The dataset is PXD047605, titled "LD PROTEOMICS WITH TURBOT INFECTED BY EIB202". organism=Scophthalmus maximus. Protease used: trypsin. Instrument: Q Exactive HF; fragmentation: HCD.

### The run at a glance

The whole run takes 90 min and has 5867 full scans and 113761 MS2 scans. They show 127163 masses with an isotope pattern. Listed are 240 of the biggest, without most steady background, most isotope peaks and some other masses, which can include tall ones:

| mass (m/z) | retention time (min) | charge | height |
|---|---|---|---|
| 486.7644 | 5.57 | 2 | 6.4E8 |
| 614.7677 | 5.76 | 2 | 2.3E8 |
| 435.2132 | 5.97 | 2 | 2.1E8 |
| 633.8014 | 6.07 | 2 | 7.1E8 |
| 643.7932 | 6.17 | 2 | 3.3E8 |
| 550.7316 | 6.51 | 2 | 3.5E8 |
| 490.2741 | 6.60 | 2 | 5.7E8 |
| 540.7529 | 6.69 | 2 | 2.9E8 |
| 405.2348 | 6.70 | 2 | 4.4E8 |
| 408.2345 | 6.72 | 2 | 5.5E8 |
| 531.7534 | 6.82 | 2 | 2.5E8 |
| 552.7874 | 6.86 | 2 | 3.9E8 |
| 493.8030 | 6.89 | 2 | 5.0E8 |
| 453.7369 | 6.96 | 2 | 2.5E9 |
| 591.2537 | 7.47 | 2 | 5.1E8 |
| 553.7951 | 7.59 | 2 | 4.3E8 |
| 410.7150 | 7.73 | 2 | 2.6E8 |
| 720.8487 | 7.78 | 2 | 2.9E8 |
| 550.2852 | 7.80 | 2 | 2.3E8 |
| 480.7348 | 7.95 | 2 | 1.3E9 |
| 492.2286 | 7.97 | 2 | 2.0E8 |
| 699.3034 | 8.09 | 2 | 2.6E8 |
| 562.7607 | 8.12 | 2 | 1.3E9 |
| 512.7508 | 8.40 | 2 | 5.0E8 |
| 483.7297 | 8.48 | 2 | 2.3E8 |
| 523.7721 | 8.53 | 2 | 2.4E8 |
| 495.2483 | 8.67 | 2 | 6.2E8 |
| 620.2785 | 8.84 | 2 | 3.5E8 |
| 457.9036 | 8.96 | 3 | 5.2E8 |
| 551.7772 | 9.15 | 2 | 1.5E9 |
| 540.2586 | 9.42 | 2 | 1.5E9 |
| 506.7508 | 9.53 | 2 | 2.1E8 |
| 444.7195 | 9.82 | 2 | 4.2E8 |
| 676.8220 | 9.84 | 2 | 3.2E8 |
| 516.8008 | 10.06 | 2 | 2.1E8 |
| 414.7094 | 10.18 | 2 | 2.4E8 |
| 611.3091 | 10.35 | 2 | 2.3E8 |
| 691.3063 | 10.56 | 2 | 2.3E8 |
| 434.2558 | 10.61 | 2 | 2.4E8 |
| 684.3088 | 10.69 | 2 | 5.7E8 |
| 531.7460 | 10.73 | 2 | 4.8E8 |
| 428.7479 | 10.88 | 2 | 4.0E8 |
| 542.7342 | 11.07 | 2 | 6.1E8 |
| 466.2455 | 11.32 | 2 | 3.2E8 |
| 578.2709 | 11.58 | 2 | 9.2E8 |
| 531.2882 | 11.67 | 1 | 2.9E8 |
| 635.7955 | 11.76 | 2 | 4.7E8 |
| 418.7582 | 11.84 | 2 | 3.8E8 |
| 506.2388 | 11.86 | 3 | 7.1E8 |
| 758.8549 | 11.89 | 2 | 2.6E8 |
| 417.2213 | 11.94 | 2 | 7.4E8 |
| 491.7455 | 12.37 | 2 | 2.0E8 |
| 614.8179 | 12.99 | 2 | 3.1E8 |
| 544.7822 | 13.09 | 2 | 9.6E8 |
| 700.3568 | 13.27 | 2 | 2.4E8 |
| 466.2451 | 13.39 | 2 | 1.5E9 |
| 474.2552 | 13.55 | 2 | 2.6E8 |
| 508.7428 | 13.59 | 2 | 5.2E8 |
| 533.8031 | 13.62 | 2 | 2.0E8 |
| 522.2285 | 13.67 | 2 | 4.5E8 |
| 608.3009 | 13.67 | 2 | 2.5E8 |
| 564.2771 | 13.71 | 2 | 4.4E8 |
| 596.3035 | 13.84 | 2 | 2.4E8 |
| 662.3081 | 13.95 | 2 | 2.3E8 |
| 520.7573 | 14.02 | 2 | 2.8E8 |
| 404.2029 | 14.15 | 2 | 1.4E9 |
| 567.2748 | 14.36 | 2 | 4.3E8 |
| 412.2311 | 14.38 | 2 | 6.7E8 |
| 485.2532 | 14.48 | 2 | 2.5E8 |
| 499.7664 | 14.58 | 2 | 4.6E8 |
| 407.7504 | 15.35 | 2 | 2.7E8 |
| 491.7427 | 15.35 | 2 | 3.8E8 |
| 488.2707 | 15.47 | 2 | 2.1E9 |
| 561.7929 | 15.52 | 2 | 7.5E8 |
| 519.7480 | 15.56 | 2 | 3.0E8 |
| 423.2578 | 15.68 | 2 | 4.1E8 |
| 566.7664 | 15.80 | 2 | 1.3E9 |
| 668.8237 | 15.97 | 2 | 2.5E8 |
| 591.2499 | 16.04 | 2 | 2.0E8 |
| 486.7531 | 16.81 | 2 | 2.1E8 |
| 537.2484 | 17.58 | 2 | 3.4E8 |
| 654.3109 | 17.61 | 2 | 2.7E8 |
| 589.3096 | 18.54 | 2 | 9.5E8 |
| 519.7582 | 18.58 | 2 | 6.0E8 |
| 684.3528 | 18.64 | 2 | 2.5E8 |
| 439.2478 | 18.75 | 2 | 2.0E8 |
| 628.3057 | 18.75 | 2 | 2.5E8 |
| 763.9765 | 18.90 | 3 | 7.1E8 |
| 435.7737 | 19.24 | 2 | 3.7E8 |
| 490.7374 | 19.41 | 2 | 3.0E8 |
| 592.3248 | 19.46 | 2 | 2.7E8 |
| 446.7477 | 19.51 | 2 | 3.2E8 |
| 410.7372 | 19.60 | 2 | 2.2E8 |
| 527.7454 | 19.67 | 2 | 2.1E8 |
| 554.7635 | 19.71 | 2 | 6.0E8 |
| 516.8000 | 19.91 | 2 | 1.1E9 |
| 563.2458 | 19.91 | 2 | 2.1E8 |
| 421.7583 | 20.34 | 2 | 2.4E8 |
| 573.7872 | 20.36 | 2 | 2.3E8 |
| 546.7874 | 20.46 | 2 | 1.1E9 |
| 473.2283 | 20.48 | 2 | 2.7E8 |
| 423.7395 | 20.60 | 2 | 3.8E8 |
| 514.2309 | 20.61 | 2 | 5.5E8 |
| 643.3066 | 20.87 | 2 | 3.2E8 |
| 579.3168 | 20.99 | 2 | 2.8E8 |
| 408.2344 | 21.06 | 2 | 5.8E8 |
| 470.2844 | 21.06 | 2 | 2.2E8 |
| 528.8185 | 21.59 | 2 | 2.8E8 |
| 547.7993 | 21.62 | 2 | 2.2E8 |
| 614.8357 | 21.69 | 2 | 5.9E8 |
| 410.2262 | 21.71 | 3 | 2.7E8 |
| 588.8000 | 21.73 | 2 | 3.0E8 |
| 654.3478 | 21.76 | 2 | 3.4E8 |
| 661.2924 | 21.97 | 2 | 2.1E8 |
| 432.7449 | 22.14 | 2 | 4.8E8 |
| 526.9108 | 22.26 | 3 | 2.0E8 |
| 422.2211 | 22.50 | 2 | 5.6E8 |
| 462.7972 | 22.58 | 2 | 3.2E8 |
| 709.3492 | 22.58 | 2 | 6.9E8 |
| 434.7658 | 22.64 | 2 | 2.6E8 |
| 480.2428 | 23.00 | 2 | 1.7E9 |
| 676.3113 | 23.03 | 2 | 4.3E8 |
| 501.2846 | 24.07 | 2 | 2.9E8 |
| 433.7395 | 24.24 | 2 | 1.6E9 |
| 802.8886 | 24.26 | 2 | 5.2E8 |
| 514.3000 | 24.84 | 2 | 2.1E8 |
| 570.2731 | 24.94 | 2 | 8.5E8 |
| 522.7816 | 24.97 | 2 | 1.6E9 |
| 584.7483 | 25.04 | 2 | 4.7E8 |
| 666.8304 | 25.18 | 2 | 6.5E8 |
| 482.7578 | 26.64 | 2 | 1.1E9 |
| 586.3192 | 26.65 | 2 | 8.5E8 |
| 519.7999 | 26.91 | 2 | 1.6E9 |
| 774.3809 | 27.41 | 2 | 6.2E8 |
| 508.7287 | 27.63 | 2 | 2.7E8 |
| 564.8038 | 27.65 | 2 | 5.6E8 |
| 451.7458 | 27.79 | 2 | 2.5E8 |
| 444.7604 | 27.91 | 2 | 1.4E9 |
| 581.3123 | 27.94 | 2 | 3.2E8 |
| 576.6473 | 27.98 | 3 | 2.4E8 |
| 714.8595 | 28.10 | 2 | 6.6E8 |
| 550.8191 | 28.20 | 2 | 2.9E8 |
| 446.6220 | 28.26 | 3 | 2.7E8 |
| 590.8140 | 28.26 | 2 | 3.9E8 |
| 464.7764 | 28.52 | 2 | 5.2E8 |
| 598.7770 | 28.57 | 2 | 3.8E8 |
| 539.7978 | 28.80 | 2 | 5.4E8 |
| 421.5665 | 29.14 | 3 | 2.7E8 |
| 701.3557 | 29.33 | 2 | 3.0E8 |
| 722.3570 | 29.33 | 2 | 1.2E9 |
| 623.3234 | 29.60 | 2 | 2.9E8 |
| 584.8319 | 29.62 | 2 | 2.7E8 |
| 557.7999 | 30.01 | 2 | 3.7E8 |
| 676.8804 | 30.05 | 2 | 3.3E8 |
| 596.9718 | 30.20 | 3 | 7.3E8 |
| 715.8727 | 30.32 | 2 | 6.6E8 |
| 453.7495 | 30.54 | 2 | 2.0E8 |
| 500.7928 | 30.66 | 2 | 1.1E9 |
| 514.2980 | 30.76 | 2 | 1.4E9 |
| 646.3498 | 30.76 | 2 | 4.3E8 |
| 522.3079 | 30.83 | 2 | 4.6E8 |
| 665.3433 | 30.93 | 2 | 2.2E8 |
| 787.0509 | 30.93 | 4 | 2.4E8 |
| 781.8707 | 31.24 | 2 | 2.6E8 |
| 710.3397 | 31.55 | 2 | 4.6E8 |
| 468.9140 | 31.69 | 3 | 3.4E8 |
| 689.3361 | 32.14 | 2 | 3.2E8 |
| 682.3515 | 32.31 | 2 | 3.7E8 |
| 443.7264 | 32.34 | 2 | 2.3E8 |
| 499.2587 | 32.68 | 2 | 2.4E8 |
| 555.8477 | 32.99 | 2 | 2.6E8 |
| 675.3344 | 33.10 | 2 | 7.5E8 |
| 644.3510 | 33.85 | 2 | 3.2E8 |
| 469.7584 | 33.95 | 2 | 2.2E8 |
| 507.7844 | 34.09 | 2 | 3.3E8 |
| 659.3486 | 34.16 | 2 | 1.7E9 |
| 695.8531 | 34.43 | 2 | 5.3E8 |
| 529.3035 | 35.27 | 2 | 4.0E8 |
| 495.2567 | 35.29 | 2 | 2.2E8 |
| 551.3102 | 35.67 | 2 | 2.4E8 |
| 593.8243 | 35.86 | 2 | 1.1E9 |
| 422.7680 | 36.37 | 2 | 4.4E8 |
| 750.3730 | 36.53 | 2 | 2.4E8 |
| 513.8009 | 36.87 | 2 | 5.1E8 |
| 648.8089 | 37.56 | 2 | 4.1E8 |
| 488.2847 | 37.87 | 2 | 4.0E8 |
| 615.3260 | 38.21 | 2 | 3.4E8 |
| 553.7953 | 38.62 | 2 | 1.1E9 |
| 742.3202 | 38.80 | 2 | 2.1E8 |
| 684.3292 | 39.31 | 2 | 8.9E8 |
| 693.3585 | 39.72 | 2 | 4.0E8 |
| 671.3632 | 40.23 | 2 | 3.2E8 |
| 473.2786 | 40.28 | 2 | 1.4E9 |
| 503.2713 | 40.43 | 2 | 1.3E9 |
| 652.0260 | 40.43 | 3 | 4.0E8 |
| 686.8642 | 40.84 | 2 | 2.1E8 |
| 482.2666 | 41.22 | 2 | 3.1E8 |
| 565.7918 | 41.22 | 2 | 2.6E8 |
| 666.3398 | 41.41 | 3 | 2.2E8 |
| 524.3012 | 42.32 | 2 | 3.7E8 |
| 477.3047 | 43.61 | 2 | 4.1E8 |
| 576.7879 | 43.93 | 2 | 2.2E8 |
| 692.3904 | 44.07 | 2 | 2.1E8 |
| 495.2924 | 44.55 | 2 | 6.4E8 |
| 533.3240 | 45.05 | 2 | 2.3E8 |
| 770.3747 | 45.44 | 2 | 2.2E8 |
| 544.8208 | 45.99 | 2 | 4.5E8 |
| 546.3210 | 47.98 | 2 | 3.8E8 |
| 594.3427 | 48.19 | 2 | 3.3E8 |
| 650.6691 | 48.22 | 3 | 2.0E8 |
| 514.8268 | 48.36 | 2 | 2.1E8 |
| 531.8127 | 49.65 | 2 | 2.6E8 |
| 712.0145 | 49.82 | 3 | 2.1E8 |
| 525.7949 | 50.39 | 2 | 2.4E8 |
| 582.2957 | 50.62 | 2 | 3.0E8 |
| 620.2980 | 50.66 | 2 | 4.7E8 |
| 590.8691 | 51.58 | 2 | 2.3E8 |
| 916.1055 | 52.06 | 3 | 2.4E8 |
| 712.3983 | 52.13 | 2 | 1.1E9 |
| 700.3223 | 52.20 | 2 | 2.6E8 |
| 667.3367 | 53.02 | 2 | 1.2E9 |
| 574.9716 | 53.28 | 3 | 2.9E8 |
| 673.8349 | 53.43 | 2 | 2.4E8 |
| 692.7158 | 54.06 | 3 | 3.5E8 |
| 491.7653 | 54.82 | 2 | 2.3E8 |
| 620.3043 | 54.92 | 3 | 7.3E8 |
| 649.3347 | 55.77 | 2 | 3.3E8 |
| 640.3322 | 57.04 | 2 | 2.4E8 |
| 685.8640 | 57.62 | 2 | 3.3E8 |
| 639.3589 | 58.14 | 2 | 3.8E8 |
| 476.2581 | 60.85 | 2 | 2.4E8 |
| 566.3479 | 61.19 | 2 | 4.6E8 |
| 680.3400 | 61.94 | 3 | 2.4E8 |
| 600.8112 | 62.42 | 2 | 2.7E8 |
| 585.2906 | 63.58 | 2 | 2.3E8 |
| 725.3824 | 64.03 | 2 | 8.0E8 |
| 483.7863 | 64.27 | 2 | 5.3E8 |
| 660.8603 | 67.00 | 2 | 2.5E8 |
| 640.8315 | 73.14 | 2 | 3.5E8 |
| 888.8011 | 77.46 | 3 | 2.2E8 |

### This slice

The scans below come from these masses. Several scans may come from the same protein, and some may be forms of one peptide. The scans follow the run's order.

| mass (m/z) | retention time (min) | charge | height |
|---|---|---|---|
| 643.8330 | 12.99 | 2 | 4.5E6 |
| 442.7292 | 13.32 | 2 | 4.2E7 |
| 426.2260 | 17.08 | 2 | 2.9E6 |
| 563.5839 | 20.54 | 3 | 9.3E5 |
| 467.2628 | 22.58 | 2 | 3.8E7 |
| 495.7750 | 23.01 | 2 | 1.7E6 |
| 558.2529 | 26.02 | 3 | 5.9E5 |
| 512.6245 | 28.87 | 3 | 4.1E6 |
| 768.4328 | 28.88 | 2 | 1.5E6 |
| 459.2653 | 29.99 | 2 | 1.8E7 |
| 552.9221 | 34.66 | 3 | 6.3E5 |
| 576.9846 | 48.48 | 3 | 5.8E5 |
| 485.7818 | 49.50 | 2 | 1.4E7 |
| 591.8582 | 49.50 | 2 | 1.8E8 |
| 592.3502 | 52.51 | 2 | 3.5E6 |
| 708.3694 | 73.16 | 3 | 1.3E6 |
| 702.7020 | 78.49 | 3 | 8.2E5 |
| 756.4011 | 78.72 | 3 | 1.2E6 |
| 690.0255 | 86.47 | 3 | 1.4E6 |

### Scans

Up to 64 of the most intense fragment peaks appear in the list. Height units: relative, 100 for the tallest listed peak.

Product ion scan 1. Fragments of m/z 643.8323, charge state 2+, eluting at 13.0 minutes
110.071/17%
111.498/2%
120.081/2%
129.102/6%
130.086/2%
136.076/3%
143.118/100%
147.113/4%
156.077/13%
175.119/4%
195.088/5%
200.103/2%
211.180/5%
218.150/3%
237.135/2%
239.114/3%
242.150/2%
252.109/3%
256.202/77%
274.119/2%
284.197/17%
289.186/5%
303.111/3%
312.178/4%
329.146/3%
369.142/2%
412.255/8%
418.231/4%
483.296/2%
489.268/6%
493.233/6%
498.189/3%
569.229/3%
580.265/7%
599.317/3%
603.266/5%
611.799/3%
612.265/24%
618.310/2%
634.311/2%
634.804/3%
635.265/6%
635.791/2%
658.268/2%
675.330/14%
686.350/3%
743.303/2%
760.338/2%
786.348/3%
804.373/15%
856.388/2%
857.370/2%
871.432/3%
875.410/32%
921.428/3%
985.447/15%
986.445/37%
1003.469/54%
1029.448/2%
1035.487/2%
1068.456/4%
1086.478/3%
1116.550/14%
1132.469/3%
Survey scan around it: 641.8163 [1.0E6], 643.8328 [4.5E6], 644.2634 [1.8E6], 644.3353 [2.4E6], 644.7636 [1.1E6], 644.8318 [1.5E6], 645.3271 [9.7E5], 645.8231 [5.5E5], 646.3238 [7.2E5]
Ions assigned:
- y1 +K, 147.113
- y2 +A, 218.150
- y3 +A, 289.186
- y4 +E, 418.231
- y5 +A, 489.268
- y6 +E, 618.310
- y7 +G, 675.330
- y8 +E, 804.373
- y9 +A, 875.410
- y10 +Q, 1003.469
- y11 +I, 1116.550
- b2 +[Carbamidomethyl]-II, 284.197
- b3 +Q, 412.255
- b4 +A, 483.296
- y1-H2O, 129.102
- y1-NH3, 130.086
- y10-H2O, 985.447
- y10-NH3, 986.445
- y10-H2O²⁺, 493.233
- a1, 143.118
- a2, 256.202
- int QA, 200.103
- int IQ, 242.150
- int QAE, 329.146
Top candidate: [Carbamidomethyl]-IIQAEGEAEAAK - more likely than not, 75%

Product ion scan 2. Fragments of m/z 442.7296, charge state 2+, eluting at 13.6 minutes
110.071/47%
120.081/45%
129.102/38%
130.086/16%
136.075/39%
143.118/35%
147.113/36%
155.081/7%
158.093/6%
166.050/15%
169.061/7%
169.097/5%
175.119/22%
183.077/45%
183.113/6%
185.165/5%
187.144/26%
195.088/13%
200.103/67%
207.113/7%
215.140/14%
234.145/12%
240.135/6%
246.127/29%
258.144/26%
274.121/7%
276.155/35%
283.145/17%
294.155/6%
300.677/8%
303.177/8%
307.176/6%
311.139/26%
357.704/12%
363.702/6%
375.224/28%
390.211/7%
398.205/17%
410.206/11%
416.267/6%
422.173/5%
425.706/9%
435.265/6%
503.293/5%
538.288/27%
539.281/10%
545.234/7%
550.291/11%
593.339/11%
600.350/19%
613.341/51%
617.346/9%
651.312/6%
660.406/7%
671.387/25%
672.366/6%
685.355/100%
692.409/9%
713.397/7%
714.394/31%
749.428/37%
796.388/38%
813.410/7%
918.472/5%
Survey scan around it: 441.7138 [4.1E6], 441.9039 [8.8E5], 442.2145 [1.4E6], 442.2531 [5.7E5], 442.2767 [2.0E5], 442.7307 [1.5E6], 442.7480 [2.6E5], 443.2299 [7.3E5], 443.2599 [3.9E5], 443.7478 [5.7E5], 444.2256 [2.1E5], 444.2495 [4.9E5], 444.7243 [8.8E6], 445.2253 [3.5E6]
Ions assigned:
- y1 +K, 147.113
- y2 +E, 276.155
- y3 +V, 375.224
- y4 +Y, 538.288
- y5 +F, 685.355
- y6 +Q, 813.410
- b2 +AQ, 200.103
- y1-H2O, 129.102
- y1-NH3, 130.086
- y2-H2O, 258.144
- y6-NH3, 796.388
- y6-H2O²⁺, 398.205
- b2-NH3, 183.077
- int FY-CO, 283.145
- int FY, 311.139
- int FYV, 410.206
- imm(F), 120.081
- imm(Y), 136.075
Top candidate: AQFYVEK - almost certain, 99%

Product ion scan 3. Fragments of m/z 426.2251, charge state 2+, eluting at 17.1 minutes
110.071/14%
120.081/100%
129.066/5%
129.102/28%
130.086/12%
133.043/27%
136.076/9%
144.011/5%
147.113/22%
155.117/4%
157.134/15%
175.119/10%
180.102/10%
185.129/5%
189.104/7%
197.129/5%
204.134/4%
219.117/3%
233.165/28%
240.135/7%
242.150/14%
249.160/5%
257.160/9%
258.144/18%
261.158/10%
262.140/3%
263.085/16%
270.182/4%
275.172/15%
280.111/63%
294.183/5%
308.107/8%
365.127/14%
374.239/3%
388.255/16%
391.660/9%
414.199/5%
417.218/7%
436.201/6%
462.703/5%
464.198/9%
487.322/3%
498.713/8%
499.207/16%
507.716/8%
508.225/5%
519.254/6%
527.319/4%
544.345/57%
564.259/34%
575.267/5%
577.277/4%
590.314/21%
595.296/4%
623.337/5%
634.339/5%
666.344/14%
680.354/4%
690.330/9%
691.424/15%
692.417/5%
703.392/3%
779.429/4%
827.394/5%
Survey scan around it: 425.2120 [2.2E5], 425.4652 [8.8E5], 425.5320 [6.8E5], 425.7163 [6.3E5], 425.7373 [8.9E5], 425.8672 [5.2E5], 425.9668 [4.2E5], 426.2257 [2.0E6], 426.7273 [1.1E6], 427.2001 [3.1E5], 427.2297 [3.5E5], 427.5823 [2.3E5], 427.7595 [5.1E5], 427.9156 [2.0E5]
Ions assigned:
- y1 +K, 147.113
- y2 +Q, 275.172
- y3 +I, 388.255
- y4 +V, 487.322
- y5 +G, 544.345
- y6 +F, 691.424
- b2 +C[Carbamidomethyl]F, 308.107
- b3 +G, 365.127
- b4 +V, 464.198
- b5 +I, 577.277
- y1-H2O, 129.102
- y1-NH3, 130.086
- y2-H2O, 257.160
- y2-NH3, 258.144
- y5-NH3, 527.319
- a1, 133.043
- a2, 280.111
- a4, 436.201
- p-H2O²⁺, 417.218
- int IQ, 242.150
- int GVI, 270.182
- imm(F), 120.081
Top candidate: C[Carbamidomethyl]FGVIQK - almost certain, 99%

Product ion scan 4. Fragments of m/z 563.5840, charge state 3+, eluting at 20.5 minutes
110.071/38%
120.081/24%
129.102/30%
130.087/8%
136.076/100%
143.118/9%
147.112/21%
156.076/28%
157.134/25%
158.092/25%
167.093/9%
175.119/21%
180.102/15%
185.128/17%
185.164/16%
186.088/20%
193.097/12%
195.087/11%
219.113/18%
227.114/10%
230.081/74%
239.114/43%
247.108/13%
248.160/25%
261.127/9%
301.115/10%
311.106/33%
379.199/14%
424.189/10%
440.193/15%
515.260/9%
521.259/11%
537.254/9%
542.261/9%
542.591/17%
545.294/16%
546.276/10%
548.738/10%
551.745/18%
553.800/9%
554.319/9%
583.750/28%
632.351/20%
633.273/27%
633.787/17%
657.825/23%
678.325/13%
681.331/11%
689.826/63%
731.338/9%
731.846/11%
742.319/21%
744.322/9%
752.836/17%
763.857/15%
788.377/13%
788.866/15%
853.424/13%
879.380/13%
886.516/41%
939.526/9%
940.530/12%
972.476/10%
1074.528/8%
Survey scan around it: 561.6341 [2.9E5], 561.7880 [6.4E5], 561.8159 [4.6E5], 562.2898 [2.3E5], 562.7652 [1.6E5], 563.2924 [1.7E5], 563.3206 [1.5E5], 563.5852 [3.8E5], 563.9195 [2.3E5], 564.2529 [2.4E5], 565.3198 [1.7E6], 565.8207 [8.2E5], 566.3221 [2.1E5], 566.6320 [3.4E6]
Ions assigned:
- y1 +R, 175.119
- y6, 742.319
- y7 +H, 879.380
- y7²⁺, 440.193
- y10²⁺ +ATD, 583.750
- y12²⁺ +LV, 689.826
- b2 +YM[Oxidation], 311.106
- b3 +L, 424.189
- y1-NH3, 158.092
- y6-CH4SO, 678.325
- y12-CH4SO²⁺, 657.825
- b2-CH4SO, 247.108
- imm(H), 110.071
- imm(F), 120.081
- imm(Y), 136.076
Top candidate: YM[Oxidation]LVATDHGSFM[Oxidation]ER - highly likely, 90%

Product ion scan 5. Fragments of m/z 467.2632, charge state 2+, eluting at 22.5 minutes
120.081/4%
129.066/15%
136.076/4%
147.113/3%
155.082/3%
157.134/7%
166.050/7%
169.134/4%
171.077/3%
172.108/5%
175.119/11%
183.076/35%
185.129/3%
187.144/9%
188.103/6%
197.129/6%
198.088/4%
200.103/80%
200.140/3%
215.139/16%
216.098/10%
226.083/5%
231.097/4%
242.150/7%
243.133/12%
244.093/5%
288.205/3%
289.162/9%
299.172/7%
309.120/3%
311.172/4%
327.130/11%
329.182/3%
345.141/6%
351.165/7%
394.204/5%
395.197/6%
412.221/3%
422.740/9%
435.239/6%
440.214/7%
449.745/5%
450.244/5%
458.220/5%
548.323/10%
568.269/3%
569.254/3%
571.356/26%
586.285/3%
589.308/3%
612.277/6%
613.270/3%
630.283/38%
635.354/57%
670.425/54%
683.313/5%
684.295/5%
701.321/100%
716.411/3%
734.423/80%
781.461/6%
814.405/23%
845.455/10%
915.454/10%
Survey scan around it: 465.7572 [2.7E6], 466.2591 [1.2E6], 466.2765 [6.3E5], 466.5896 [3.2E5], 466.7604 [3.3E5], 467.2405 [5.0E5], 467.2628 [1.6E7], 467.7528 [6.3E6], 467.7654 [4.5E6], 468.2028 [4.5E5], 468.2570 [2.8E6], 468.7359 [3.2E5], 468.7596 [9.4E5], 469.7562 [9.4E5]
Ions assigned:
- y1 +R, 175.119
- y2 +I, 288.205
- y3 +M[Oxidation], 435.239
- y4 +L, 548.323
- y5 +S, 635.354
- y6 +V, 734.423
- b2 +AQ, 200.103
- b3 +V, 299.172
- y5-CH4SO, 571.356
- y6-CH4SO, 670.425
- y6-H2O, 716.411
- y7-NH3, 845.455
- y7-H2O²⁺, 422.740
- b2-NH3, 183.076
- a2, 172.108
Top candidate: AQVSLM[Oxidation]IR - almost certain, 99%

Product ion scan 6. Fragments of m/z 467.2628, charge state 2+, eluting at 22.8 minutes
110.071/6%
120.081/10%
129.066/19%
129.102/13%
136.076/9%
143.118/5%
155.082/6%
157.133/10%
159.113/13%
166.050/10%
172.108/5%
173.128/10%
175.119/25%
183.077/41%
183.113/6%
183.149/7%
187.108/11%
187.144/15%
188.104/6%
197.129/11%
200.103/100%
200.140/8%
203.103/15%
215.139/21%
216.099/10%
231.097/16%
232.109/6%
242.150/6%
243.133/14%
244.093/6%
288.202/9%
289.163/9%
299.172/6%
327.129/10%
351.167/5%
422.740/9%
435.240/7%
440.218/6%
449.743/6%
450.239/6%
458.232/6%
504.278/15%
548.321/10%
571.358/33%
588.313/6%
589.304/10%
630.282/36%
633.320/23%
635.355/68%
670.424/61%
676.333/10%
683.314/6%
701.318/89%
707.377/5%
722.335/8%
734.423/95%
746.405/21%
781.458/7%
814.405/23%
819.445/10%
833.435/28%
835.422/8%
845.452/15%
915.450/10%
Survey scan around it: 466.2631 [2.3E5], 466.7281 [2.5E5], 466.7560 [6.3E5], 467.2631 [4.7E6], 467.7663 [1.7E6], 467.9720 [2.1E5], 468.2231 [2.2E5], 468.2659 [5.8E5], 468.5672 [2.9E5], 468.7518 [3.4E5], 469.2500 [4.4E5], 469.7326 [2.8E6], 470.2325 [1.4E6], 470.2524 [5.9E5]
Same precursor as scan 5 and at about the same time. The peaks in common include scan 5's b2, b3, y1, y2, y3, y4, y5 and y6.
Ions assigned:
- y1 +R, 175.119
- y2 +I, 288.202
- y3 +M[Oxidation], 435.240
- y4 +L, 548.321
- y5 +S, 635.355
- y6 +V, 734.423
- b2 +AQ, 200.103
- b3 +V, 299.172
- y5-CH4SO, 571.358
- y6-CH4SO, 670.424
- y7-NH3, 845.452
- y7-H2O²⁺, 422.740
- b2-NH3, 183.077
- a2, 172.108
Top candidate: AQVSLM[Oxidation]IR - almost certain, 99%

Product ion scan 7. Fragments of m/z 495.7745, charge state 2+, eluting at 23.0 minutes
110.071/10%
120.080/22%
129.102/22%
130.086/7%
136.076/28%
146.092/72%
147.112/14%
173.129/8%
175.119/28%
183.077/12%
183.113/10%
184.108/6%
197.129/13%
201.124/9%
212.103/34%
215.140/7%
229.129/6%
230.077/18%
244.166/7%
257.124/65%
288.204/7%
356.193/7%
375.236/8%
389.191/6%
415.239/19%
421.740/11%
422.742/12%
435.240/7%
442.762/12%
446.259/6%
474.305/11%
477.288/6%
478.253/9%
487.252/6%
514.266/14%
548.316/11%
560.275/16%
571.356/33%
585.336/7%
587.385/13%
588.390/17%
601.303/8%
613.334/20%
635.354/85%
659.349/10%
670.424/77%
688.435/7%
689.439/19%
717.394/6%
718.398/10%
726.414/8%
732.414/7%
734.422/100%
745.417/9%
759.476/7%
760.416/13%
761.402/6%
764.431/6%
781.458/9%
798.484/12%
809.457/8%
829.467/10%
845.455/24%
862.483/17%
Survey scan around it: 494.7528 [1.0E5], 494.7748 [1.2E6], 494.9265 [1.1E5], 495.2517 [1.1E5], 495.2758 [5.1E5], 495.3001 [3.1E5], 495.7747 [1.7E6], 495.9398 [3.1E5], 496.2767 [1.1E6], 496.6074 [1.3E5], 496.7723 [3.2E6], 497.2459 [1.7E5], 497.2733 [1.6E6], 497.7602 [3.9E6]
Against scan 5, the neutral mass is about 57.02 Da heavier. The peaks in common include that scan's y1, y2, y3, y4, y5 and y6. Moved by the same mass: that scan's b2 to 257.124, b3 to 356.193.
Ions assigned:
- y1 +R, 175.119
- y2 +I, 288.204
- y3 +M[Oxidation], 435.240
- y4 +L, 548.316
- y5 +S, 635.354
- y6 +V, 734.422
- y7 +Q, 862.483
- b2 +[Carbamidomethyl]-AQ, 257.124
- b3 +V, 356.193
- y5-CH4SO, 571.356
- y6-CH4SO, 670.424
- y6-NH3, 717.394
- y7-CH4SO, 798.484
- y7-NH3, 845.455
- y7-H2O²⁺, 422.742
- a2, 229.129
Top candidate: [Carbamidomethyl]-AQVSLM[Oxidation]IR - highly likely, 90%

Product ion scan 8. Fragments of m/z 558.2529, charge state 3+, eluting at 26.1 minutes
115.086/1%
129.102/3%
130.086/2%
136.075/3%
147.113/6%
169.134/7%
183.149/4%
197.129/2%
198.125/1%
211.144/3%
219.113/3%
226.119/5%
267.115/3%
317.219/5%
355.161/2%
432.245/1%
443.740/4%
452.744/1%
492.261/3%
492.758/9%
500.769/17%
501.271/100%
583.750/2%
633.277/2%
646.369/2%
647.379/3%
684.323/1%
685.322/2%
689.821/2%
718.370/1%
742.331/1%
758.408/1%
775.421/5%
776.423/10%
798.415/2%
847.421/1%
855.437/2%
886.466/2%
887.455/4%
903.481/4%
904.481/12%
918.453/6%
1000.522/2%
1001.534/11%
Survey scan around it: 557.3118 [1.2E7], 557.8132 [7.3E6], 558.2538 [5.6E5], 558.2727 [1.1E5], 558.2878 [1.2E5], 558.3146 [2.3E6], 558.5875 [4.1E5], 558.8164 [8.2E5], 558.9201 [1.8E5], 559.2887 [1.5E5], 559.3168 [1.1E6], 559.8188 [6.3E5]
Compared with scan 4, this peptide measures about 15.99 Da lighter. The peaks in common include that scan's y6, y10²⁺ and y12²⁺.
Ions assigned:
- y6, 742.331
- y10²⁺, 583.750
- y11²⁺ +V, 633.277
- y12²⁺ +L, 689.821
- a2, 267.115
- imm(Y), 136.075
Top candidate: YMLVATDHGSFM[Oxidation]ER - highly likely, 90%
Probable second peptide in the scan: IPQETLDGLK/2 at m/z 557.31, with y1 147.113, b2 211.144, y3 317.219, y4 432.245, y7 775.421, y8 903.481

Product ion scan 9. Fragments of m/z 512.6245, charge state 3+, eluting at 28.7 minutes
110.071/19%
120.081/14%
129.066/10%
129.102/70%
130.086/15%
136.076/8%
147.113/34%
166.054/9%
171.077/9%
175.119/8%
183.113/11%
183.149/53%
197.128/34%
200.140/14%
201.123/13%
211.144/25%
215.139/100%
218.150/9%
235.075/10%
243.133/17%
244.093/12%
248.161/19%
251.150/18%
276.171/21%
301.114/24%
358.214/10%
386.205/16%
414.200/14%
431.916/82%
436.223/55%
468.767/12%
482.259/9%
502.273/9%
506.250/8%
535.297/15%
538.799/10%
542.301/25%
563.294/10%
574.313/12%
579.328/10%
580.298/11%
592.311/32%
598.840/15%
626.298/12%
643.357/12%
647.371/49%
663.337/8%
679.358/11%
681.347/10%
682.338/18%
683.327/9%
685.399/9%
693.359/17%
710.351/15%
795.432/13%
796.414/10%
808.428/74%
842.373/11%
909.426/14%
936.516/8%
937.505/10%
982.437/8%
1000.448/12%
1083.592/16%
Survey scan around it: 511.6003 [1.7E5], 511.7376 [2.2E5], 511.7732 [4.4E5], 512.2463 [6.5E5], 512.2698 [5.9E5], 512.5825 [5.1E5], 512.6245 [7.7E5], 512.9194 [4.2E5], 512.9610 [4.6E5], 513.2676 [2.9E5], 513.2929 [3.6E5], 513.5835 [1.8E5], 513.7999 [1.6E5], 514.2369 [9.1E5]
Ions assigned:
- y1 +K, 147.113
- y2 +A, 218.150
- y7, 808.428
- y8 +K, 936.516
- y8²⁺, 468.767
- y9 +F, 1083.592
- y9²⁺, 542.301
- y10²⁺ +I, 598.840
- y11²⁺ +P, 647.371
- y11³⁺, 431.916
- b2 +EI, 243.133
- y1-H2O, 129.102
- y1-NH3, 130.086
- y2-H2O, 200.140
- y2-NH3, 201.123
- y5-NH3, 579.328
- y6-H2O, 693.359
- a2, 215.139
- int PIF, 358.214
- imm(H), 110.071
- imm(F), 120.081
Top candidate: EIPIFKPDQHLAK - almost certain, 99%

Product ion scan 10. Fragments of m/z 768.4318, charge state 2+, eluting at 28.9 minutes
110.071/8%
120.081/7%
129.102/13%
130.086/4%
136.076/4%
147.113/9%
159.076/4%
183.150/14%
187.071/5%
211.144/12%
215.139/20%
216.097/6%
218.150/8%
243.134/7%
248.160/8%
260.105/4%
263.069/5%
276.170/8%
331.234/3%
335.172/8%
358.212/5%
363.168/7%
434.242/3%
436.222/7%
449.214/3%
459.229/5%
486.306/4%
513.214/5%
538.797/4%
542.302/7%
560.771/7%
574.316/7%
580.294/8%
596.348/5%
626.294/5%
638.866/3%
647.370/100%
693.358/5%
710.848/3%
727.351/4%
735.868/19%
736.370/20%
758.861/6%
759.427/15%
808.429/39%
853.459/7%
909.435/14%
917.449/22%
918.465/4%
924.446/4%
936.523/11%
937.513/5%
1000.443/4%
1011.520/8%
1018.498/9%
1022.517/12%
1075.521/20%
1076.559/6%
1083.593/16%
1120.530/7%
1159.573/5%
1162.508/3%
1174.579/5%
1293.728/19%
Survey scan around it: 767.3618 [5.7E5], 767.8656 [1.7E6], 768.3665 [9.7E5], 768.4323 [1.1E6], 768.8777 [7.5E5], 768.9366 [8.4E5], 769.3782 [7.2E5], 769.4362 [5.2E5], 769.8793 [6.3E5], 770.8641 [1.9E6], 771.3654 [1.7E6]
The same neutral mass as scan 9, in a different charge state and at about the same time. The peaks in common include scan 9's b2, y1, y2, y7, y8, y9, y9²⁺ and y11²⁺.
Ions assigned:
- y1 +K, 147.113
- y2 +A, 218.150
- y3 +L, 331.234
- y5 +QH, 596.348
- y7 +PD, 808.429
- y8 +K, 936.523
- y9 +F, 1083.593
- y9²⁺, 542.302
- y11 +PI, 1293.728
- y11²⁺, 647.370
- b2 +EI, 243.134
- y1-H2O, 129.102
- y1-NH3, 130.086
- y6-H2O, 693.358
- a2, 215.139
- p-H2O²⁺, 759.427
- int IP-CO, 183.150
- int IP, 211.144
- int FK, 276.170
- int PIF, 358.212
- int PIFK, 486.306
- imm(H), 110.071
- imm(F), 120.081
Top candidate: EIPIFKPDQHLAK - almost certain, 99%

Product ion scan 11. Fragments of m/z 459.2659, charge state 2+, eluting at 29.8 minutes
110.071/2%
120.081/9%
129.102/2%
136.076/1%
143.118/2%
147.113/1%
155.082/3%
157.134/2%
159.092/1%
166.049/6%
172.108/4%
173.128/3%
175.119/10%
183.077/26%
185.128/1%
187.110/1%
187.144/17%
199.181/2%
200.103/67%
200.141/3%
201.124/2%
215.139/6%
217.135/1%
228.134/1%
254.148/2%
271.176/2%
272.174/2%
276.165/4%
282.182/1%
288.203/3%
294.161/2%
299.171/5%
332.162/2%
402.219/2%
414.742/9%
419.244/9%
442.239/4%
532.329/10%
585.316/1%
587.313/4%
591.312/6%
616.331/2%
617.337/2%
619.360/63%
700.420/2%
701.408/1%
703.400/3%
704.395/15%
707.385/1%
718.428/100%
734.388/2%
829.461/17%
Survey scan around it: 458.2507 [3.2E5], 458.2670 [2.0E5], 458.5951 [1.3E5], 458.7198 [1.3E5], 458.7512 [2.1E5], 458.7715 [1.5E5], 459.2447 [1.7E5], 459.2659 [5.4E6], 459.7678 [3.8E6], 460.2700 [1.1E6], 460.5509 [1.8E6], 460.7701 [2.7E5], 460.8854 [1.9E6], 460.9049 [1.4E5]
Relative to scan 6, this peptide measures about 15.99 Da lighter. Recurring here: that scan's b2, b3, y1 and y2. Shifted by that mass: that scan's y3 to 419.244, y4 to 532.329, y5 to 619.360, y6 to 718.428.
Ions assigned:
- y1 +R, 175.119
- y2 +I, 288.203
- y3 +M, 419.244
- y4 +L, 532.329
- y5 +S, 619.360
- y6 +V, 718.428
- b2 +AQ, 200.103
- b3 +V, 299.171
- y3-NH3, 402.219
- y6-H2O, 700.420
- y6-NH3, 701.408
- y7-NH3, 829.461
- y7-H2O²⁺, 414.742
- b2-NH3, 183.077
- a2, 172.108
- a3, 271.176
- int SL-CO, 173.128
- int QV-CO, 200.141
- int SL, 201.124
- int QV, 228.134
- int SLM, 332.162
Top candidate: AQVSLMIR - almost certain, 99%

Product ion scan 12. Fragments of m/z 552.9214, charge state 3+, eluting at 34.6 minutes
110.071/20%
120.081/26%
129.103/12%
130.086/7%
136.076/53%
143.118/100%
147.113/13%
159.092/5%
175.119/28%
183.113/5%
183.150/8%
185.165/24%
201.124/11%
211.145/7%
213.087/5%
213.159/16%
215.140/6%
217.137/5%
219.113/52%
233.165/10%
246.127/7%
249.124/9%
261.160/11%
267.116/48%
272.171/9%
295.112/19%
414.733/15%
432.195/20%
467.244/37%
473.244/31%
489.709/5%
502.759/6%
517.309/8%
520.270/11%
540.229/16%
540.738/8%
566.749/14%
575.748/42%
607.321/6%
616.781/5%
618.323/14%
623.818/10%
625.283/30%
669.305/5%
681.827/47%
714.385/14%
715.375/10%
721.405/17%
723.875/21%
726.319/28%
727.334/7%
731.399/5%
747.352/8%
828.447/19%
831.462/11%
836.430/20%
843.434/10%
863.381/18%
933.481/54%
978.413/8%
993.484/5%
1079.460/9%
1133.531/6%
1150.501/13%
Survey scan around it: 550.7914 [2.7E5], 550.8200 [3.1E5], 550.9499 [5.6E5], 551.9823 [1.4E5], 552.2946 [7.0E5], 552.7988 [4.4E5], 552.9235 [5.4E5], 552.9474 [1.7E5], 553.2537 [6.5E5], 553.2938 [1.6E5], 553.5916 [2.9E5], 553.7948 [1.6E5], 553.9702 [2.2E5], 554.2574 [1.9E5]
Against scan 8, this peptide measures about 15.99 Da lighter. Moved by the same mass, divided by the ion's charge: scan 8's y6 to 726.319, y10²⁺ to 575.748, y11²⁺ to 625.283, y12²⁺ to 681.827.
Ions assigned:
- y1 +R, 175.119
- y5, 669.305
- y6 +G, 726.319
- y7 +H, 863.381
- y7²⁺, 432.195
- y8 +D, 978.413
- y8²⁺, 489.709
- y9 +T, 1079.460
- y9²⁺, 540.229
- y10 +A, 1150.501
- y10²⁺, 575.748
- y11²⁺ +V, 625.283
- y12²⁺ +L, 681.827
- y13²⁺ +M, 747.352
- b2 +YM, 295.112
- y10-H2O²⁺, 566.749
- y11-NH3²⁺, 616.781
- a2, 267.116
- int LV-CO, 185.165
- int LV, 213.159
- imm(H), 110.071
- imm(F), 120.081
- imm(Y), 136.076
Top candidate: YMLVATDHGSFMER - almost certain, 99%

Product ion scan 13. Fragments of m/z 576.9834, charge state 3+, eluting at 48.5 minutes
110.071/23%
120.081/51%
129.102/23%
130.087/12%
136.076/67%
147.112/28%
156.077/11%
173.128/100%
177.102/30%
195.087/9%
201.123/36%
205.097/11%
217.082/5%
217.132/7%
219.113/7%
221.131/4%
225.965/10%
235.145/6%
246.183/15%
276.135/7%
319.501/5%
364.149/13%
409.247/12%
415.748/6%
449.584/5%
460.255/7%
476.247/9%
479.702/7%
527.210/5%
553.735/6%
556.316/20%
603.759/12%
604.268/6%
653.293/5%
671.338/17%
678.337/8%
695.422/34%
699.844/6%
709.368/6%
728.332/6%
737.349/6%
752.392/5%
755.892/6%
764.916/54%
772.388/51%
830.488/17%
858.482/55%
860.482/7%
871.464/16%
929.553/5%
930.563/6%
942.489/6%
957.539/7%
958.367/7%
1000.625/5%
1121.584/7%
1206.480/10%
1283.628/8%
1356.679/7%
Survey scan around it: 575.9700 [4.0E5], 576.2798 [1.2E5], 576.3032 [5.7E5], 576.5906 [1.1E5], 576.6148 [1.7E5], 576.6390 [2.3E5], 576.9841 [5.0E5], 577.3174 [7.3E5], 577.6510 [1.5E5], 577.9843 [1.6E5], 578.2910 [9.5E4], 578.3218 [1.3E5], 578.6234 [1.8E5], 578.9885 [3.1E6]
Ions assigned:
- y1 +K, 147.112
- y2 +V, 246.183
- y3 +Y, 409.247
- y4 +F, 556.316
- y5 +D, 671.338
- y6 +T, 772.388
- y7 +V, 871.464
- y13²⁺, 764.916
- b2 +SL, 201.123
- b7, 695.422
- b8 +Y, 858.482
- b9 +V, 957.539
- y1-H2O, 129.102
- y1-NH3, 130.087
- y12-NH3²⁺, 699.844
- y13-H2O²⁺, 755.892
- a2, 173.128
- a8, 830.488
- a9, 929.553
- int TD, 217.082
- int TDF, 364.149
- imm(F), 120.081
- imm(Y), 136.076
- a9 isotope, 930.563
Top candidate: SLIRPGAYVTDFYVK - almost certain, 99%

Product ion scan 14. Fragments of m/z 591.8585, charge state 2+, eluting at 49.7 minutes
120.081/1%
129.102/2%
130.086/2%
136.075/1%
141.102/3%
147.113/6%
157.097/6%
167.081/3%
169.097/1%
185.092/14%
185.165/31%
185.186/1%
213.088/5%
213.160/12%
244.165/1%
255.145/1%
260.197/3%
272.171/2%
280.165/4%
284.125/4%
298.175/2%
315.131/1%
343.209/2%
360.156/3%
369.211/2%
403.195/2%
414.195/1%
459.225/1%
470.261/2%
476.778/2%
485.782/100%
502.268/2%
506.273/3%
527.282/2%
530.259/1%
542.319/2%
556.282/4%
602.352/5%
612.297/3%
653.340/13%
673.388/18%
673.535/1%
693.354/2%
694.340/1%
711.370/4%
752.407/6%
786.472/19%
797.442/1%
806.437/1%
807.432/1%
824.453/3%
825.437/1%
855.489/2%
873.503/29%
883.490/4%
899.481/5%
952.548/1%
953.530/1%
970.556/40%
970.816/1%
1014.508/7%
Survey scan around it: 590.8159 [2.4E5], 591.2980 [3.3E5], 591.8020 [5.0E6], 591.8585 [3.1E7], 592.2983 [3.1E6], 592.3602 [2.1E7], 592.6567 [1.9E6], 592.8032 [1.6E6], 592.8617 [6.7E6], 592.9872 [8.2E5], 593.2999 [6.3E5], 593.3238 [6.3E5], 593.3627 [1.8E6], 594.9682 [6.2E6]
Ions assigned:
- y1 +K, 147.113
- y2 +L, 260.197
- y5 +NEV, 602.352
- y6 +A, 673.388
- y7 +I, 786.472
- y8 +S, 873.503
- y9 +P, 970.556
- y9²⁺, 485.782
- y10²⁺ +L, 542.319
- b2 +VL, 213.160
- b8, 824.453
- y1-H2O, 129.102
- y1-NH3, 130.086
- y8-H2O, 855.489
- y9-H2O, 952.548
- y9-NH3, 953.530
- y9-H2O²⁺, 476.778
- b8-H2O, 806.437
- b8-NH3, 807.432
- a2, 185.165
- int PS-CO, 157.097
- int PS-H2O, 167.081
- int PS, 185.092
- int LPS-H2O, 280.165
- int LPS, 298.175
- int ANE, 315.131
- int PSIA, 369.211
- int ANEV, 414.195
- int PSIANE, 612.297
Top candidate: VLPSIANEVLK - almost certain, 99%
Probable second peptide in the scan: APDFVFYAPR/2 at m/z 591.80, with b2 169.097, y2 272.171, b3 284.125, y3 343.209, y4 506.273, b5 530.259, y5 653.340, y6 752.407, y7 899.481, y8 1014.508

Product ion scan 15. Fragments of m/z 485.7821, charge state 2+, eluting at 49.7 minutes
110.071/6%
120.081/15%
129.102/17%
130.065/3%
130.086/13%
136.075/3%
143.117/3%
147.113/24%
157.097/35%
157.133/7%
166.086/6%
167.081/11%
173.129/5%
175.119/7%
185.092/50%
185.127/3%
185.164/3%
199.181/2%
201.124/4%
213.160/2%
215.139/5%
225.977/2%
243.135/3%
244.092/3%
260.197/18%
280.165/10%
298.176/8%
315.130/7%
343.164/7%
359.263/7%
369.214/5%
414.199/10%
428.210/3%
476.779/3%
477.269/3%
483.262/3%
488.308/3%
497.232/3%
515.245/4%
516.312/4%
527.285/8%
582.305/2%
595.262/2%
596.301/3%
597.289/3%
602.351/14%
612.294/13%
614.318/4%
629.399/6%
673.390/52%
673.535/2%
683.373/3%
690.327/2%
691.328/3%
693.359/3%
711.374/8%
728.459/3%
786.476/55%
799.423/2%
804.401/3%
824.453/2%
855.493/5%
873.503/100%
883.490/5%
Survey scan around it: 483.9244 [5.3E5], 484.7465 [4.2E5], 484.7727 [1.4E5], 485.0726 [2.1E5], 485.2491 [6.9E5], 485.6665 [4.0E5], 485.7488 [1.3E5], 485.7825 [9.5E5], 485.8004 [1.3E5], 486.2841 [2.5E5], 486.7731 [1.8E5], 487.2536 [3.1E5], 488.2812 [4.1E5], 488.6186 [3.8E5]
Relative to scan 14, the neutral mass is about 212.15 Da lighter. The two peak together, so the shorter may have broken off the longer in the ion source. Shared peaks include that scan's y1, y2, y5, y6, y7 and y8. Moved by the same mass: that scan's b8 to 612.294 (b6 here).
Ions assigned:
- y1 +K, 147.113
- y2 +L, 260.197
- y3 +V, 359.263
- y4 +E, 488.308
- y5 +N, 602.351
- y6 +A, 673.390
- y7 +I, 786.476
- y8 +S, 873.503
- b2 +PS, 185.092
- b3 +I, 298.176
- b4 +A, 369.214
- b6 +NE, 612.294
- b7 +V, 711.374
- b8 +L, 824.453
- y1-H2O, 129.102
- y1-NH3, 130.086
- y8-H2O, 855.493
- b2-H2O, 167.081
- b3-H2O, 280.165
- b7-H2O, 693.359
- a2, 157.097
- a7, 683.373
- p-H2O²⁺, 476.779
- p-NH3²⁺, 477.269
- int IA-CO, 157.133
- int SI-CO, 173.129
- int IA, 185.127
- int VL-CO, 185.164
- int SI, 201.124
- int VL, 213.160
- int NE, 244.092
- int ANE, 315.130
- int NEV, 343.164
- int ANEV, 414.199
Top candidate: PSIANEVLK - almost certain, 99%

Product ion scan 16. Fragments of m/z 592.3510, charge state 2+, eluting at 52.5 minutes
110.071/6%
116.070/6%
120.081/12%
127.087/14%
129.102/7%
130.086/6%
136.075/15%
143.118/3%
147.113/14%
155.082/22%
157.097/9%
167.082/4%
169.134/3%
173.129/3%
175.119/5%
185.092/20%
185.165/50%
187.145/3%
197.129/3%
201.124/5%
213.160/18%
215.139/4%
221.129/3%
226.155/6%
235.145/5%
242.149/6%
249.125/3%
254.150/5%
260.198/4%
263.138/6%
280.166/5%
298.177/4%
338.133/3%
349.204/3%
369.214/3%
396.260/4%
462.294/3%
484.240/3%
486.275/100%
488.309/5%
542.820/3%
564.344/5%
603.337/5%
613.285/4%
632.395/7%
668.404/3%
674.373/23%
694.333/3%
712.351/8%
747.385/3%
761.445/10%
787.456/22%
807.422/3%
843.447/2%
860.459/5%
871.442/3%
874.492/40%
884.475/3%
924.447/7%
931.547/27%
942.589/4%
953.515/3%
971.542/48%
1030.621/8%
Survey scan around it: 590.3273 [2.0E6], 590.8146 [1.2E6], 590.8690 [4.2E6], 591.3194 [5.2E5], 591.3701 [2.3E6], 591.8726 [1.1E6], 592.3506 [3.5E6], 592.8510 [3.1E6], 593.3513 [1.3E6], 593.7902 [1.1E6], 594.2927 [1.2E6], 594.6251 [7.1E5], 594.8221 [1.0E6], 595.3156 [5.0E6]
Relative to scan 14, this peptide measures about 0.98 Da heavier. The peaks in common include scan 14's b2, y1 and y2. Moved by the same mass: scan 14's y5 to 603.337, y6 to 674.373, y7 to 787.456, y8 to 874.492, y9 to 971.542.
Ions assigned:
- y1 +K, 147.113
- y2 +L, 260.198
- y4 +EV, 488.309
- y5 +N[Deamidated], 603.337
- y6 +A, 674.373
- y7 +I, 787.456
- y8 +S, 874.492
- y9 +P, 971.542
- y9²⁺, 486.275
- y10²⁺ +L, 542.820
- b2 +VL, 213.160
- y1-H2O, 129.102
- y1-NH3, 130.086
- b8-H2O, 807.422
- a2, 185.165
- int PS-CO, 157.097
- int PS-H2O, 167.082
- int SI-CO, 173.129
- int PS, 185.092
- int SI, 201.124
- int LPS-H2O, 280.166
- int LPS, 298.177
- int PSIA, 369.214
- int PSIAN[Deamidated], 484.240
- int PSIAN[Deamidated]E, 613.285
Top candidate: VLPSIAN[Deamidated]EVLK - almost certain, 99%

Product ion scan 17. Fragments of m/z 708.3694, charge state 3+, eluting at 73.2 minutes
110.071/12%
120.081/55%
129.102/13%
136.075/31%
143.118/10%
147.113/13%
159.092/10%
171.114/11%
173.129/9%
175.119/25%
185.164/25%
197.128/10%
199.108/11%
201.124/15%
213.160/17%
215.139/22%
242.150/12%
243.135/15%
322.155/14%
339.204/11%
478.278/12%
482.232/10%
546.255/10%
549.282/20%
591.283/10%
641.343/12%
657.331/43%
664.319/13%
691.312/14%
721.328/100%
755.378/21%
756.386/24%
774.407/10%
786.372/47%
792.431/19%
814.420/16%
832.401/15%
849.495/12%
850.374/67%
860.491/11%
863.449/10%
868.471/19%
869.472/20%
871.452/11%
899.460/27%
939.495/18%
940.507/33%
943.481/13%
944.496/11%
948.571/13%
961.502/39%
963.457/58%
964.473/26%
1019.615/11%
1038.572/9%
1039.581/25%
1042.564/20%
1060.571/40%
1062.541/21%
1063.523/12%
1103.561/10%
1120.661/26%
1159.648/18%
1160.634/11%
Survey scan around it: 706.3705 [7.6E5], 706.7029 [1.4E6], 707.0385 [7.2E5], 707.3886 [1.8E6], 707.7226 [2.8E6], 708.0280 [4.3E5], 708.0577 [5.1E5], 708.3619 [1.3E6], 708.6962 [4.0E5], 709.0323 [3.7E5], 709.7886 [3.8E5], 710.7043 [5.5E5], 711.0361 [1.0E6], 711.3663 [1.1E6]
Ions assigned:
- y1 +R, 175.119
- y2 +M[Oxidation], 322.155
- y4 +QV, 549.282
- y5 +D, 664.319
- y6 +G, 721.328
- y7 +E, 850.374
- y8 +L, 963.457
- y8²⁺, 482.232
- b10, 961.502
- b11 +V, 1060.571
- b12 +V, 1159.648
- y6-CH4SO, 657.331
- y7-CH4SO, 786.372
- y8-CH4SO, 899.460
- b4-H2O, 339.204
- b10-H2O, 943.481
- b11-H2O, 1042.564
- a2, 129.102
- int SI-CO, 173.129
- int VL-CO, 185.164
- int LT-H2O, 197.128
- int SI, 201.124
- int VL, 213.160
- int LT, 215.139
- int LE, 243.135
- imm(F), 120.081
Top candidate: VGSILTGFGEVVLEGDQVM[Oxidation]R at M+1 - highly likely, 90%

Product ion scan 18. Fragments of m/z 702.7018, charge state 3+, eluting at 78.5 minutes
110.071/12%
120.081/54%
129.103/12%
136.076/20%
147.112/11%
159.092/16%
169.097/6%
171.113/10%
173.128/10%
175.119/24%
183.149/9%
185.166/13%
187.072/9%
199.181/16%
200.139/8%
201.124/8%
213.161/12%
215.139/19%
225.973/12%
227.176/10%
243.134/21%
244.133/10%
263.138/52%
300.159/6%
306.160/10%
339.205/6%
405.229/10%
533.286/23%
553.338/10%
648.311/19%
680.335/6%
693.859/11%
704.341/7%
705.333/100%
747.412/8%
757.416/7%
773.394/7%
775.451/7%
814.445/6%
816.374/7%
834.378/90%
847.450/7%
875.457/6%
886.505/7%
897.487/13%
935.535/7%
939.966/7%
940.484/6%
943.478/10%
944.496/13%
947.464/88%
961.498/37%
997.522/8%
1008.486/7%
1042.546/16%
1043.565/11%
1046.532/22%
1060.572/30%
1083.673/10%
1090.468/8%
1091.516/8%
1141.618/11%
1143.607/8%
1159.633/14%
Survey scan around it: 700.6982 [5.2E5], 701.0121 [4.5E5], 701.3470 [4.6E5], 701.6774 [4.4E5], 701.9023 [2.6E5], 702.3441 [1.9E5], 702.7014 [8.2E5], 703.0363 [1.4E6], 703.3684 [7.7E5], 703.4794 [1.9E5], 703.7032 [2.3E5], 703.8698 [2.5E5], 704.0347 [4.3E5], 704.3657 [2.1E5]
Ions assigned:
- y1 +R, 175.119
- y2 +M, 306.160
- y3 +V, 405.229
- y4 +Q, 533.286
- y5 +D, 648.311
- y6 +G, 705.333
- y7 +E, 834.378
- y8 +L, 947.464
- y9 +V, 1046.532
- y16²⁺, 875.457
- b3 +VGS, 244.133
- b10, 961.498
- b11 +V, 1060.572
- b12 +V, 1159.633
- y7-H2O, 816.374
- b4-H2O, 339.205
- b6-H2O, 553.338
- b8-H2O, 757.416
- b9-H2O, 814.445
- b10-H2O, 943.478
- b11-H2O, 1042.546
- b12-H2O, 1141.618
- a2, 129.103
- int SI-CO, 173.128
- int VL-CO, 185.166
- int GE, 187.072
- int IL-CO, 199.181
- int SI, 201.124
- int VL, 213.161
- int LT, 215.139
- int IL, 227.176
- int LE, 243.134
- imm(F), 120.081
Top candidate: VGSILTGFGEVVLEGDQVMR - almost certain, 99%

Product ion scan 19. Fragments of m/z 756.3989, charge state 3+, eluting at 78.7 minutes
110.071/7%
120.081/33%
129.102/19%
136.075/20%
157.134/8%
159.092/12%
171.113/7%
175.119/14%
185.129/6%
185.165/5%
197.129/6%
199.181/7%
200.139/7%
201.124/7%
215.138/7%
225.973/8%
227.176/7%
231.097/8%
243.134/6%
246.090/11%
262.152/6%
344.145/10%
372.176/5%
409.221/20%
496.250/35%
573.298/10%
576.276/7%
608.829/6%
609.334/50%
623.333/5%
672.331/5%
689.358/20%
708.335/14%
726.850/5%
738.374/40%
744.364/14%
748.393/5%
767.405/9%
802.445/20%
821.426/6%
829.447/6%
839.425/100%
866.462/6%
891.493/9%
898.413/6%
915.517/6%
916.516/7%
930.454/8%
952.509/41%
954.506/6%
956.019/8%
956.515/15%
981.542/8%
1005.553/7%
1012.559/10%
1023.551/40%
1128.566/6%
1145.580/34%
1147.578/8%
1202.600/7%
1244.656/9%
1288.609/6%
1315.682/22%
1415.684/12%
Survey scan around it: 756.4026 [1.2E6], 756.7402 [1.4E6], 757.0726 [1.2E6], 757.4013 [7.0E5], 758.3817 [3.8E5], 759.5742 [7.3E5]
Ions assigned:
- y1 +R, 175.119
- y2 +S, 262.152
- y3 +F, 409.221
- y4 +S, 496.250
- y5 +L, 609.334
- y6 +E, 738.374
- y7 +T, 839.425
- y8 +I, 952.509
- y9 +A, 1023.551
- b2 +AK, 200.139
- b5 +DFN, 576.276
- b6 +I, 689.358
- b7 +I, 802.445
- b8 +L, 915.517
- b10 +DD, 1145.580
- b10²⁺, 573.298
- b11 +V, 1244.656
- b12 +A, 1315.682
- y7-H2O, 821.426
- y9-H2O, 1005.553
- b6-NH3, 672.331
- b9-H2O, 1012.559
- b10-NH3, 1128.566
- int AI-CO, 157.134
- int VA, 171.113
- int AI, 185.129
- int IT-H2O, 197.129
- int II-CO, 199.181
- int LS, 201.124
- int IT, 215.138
- int II, 227.176
- int TE, 231.097
- int EL, 243.134
- int LDD, 344.145
- imm(F), 120.081
Top candidate: AKDFNIILDDVAITELSFSR - almost certain, 99%

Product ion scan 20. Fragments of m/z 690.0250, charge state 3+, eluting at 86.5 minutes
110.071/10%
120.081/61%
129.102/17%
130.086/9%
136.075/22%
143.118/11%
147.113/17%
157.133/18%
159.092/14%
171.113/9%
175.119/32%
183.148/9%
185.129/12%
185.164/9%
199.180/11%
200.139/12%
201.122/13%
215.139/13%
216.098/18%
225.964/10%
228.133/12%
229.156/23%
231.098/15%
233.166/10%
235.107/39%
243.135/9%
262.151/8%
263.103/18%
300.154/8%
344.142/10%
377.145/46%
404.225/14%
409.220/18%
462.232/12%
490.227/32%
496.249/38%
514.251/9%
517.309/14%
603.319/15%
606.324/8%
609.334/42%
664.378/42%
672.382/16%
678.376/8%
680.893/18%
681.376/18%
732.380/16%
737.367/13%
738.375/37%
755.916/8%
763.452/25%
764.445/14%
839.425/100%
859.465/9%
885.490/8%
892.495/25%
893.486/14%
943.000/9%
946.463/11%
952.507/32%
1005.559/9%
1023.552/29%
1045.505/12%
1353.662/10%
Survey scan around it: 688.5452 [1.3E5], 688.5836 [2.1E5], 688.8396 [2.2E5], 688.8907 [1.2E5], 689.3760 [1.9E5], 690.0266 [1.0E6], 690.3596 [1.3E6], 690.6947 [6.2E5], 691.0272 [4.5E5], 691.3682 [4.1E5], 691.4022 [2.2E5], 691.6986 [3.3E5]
Relative to scan 19, the neutral mass is about 199.12 Da lighter. The peaks in common include that scan's y2, y3, y4, y5, y6, y7, y8 and y9. Shifted by that mass: scan 19's b5 to 377.145 (b3 here), b6 to 490.227 (b4 here), b7 to 603.319 (b5 here), b10 to 946.463 (b8 here).
Ions assigned:
- y1 +R, 175.119
- y2 +S, 262.151
- y3 +F, 409.220
- y4 +S, 496.249
- y5 +L, 609.334
- y6 +E, 738.375
- y7 +T, 839.425
- y8 +I, 952.507
- y9 +A, 1023.552
- b2 +DF, 263.103
- b3 +N, 377.145
- b4 +I, 490.227
- b5 +I, 603.319
- b8 +LDD, 946.463
- b9 +V, 1045.505
- a2, 235.107
- a4, 462.232
- int VA-CO, 143.118
- int AI-CO, 157.133
- int VA, 171.113
- int AI, 185.129
- int NI-CO, 200.139
- int LS, 201.122
- int IT, 215.139
- int NI, 228.133
- int TE, 231.098
- int EL, 243.135
- int LDD, 344.142
- imm(F), 120.081
Top candidate: DFNIILDDVAITELSFSR - almost certain, 99%

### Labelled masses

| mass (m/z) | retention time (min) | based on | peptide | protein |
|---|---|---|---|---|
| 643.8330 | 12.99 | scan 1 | [Carbamidomethyl]-IIQAEGEAEAAK (uncertain) | phb2a, if the peptide is right |
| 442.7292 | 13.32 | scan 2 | AQFYVEK | phb2a |
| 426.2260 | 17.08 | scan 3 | C[Carbamidomethyl]FGVIQK | mul3 |
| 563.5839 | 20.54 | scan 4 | YM[Oxidation]LVATDHGSFM[Oxidation]ER | mul3 |
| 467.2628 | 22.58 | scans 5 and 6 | AQVSLM[Oxidation]IR | phb2a |
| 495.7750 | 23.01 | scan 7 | [Carbamidomethyl]-AQVSLM[Oxidation]IR | phb2a |
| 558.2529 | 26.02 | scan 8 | YMLVATDHGSFM[Oxidation]ER | mul3 |
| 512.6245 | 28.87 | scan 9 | EIPIFKPDQHLAK | mul3 |
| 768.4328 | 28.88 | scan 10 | EIPIFKPDQHLAK | mul3 |
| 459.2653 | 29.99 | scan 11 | AQVSLMIR | phb2a |
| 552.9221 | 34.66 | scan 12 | YMLVATDHGSFMER | mul3 |
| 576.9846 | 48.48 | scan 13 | SLIRPGAYVTDFYVK | mul3 |
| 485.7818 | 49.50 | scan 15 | PSIANEVLK | phb2a |
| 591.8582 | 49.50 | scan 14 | VLPSIANEVLK | phb2a |
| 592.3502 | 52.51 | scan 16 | VLPSIAN[Deamidated]EVLK | phb2a |
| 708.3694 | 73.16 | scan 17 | VGSILTGFGEVVLEGDQVM[Oxidation]R at M+1 | mul3 |
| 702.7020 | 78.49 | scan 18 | VGSILTGFGEVVLEGDQVMR | mul3 |
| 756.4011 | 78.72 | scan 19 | AKDFNIILDDVAITELSFSR | phb2a |
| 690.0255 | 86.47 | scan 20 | DFNIILDDVAITELSFSR | phb2a |

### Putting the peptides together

- Scans 2, 5, 6, 7, 11, 14, 15, 16, 19 and 20: 6 peptides of Prohibitin (phb2a, A0A2U9BI12). These scans cover residues 140-150, 166-173, 180-199 and 218-224 of its 302 residues. Scan 1 may belong here too.
- Scans 3, 4, 8, 9, 10, 12, 13, 17 and 18: 5 peptides of RING-type E3 ubiquitin transferase (mul3, A0A8D3ASB8). These scans cover residues 40-52, 86-92, 126-140, 191-210 and 220-233 of its 274 residues.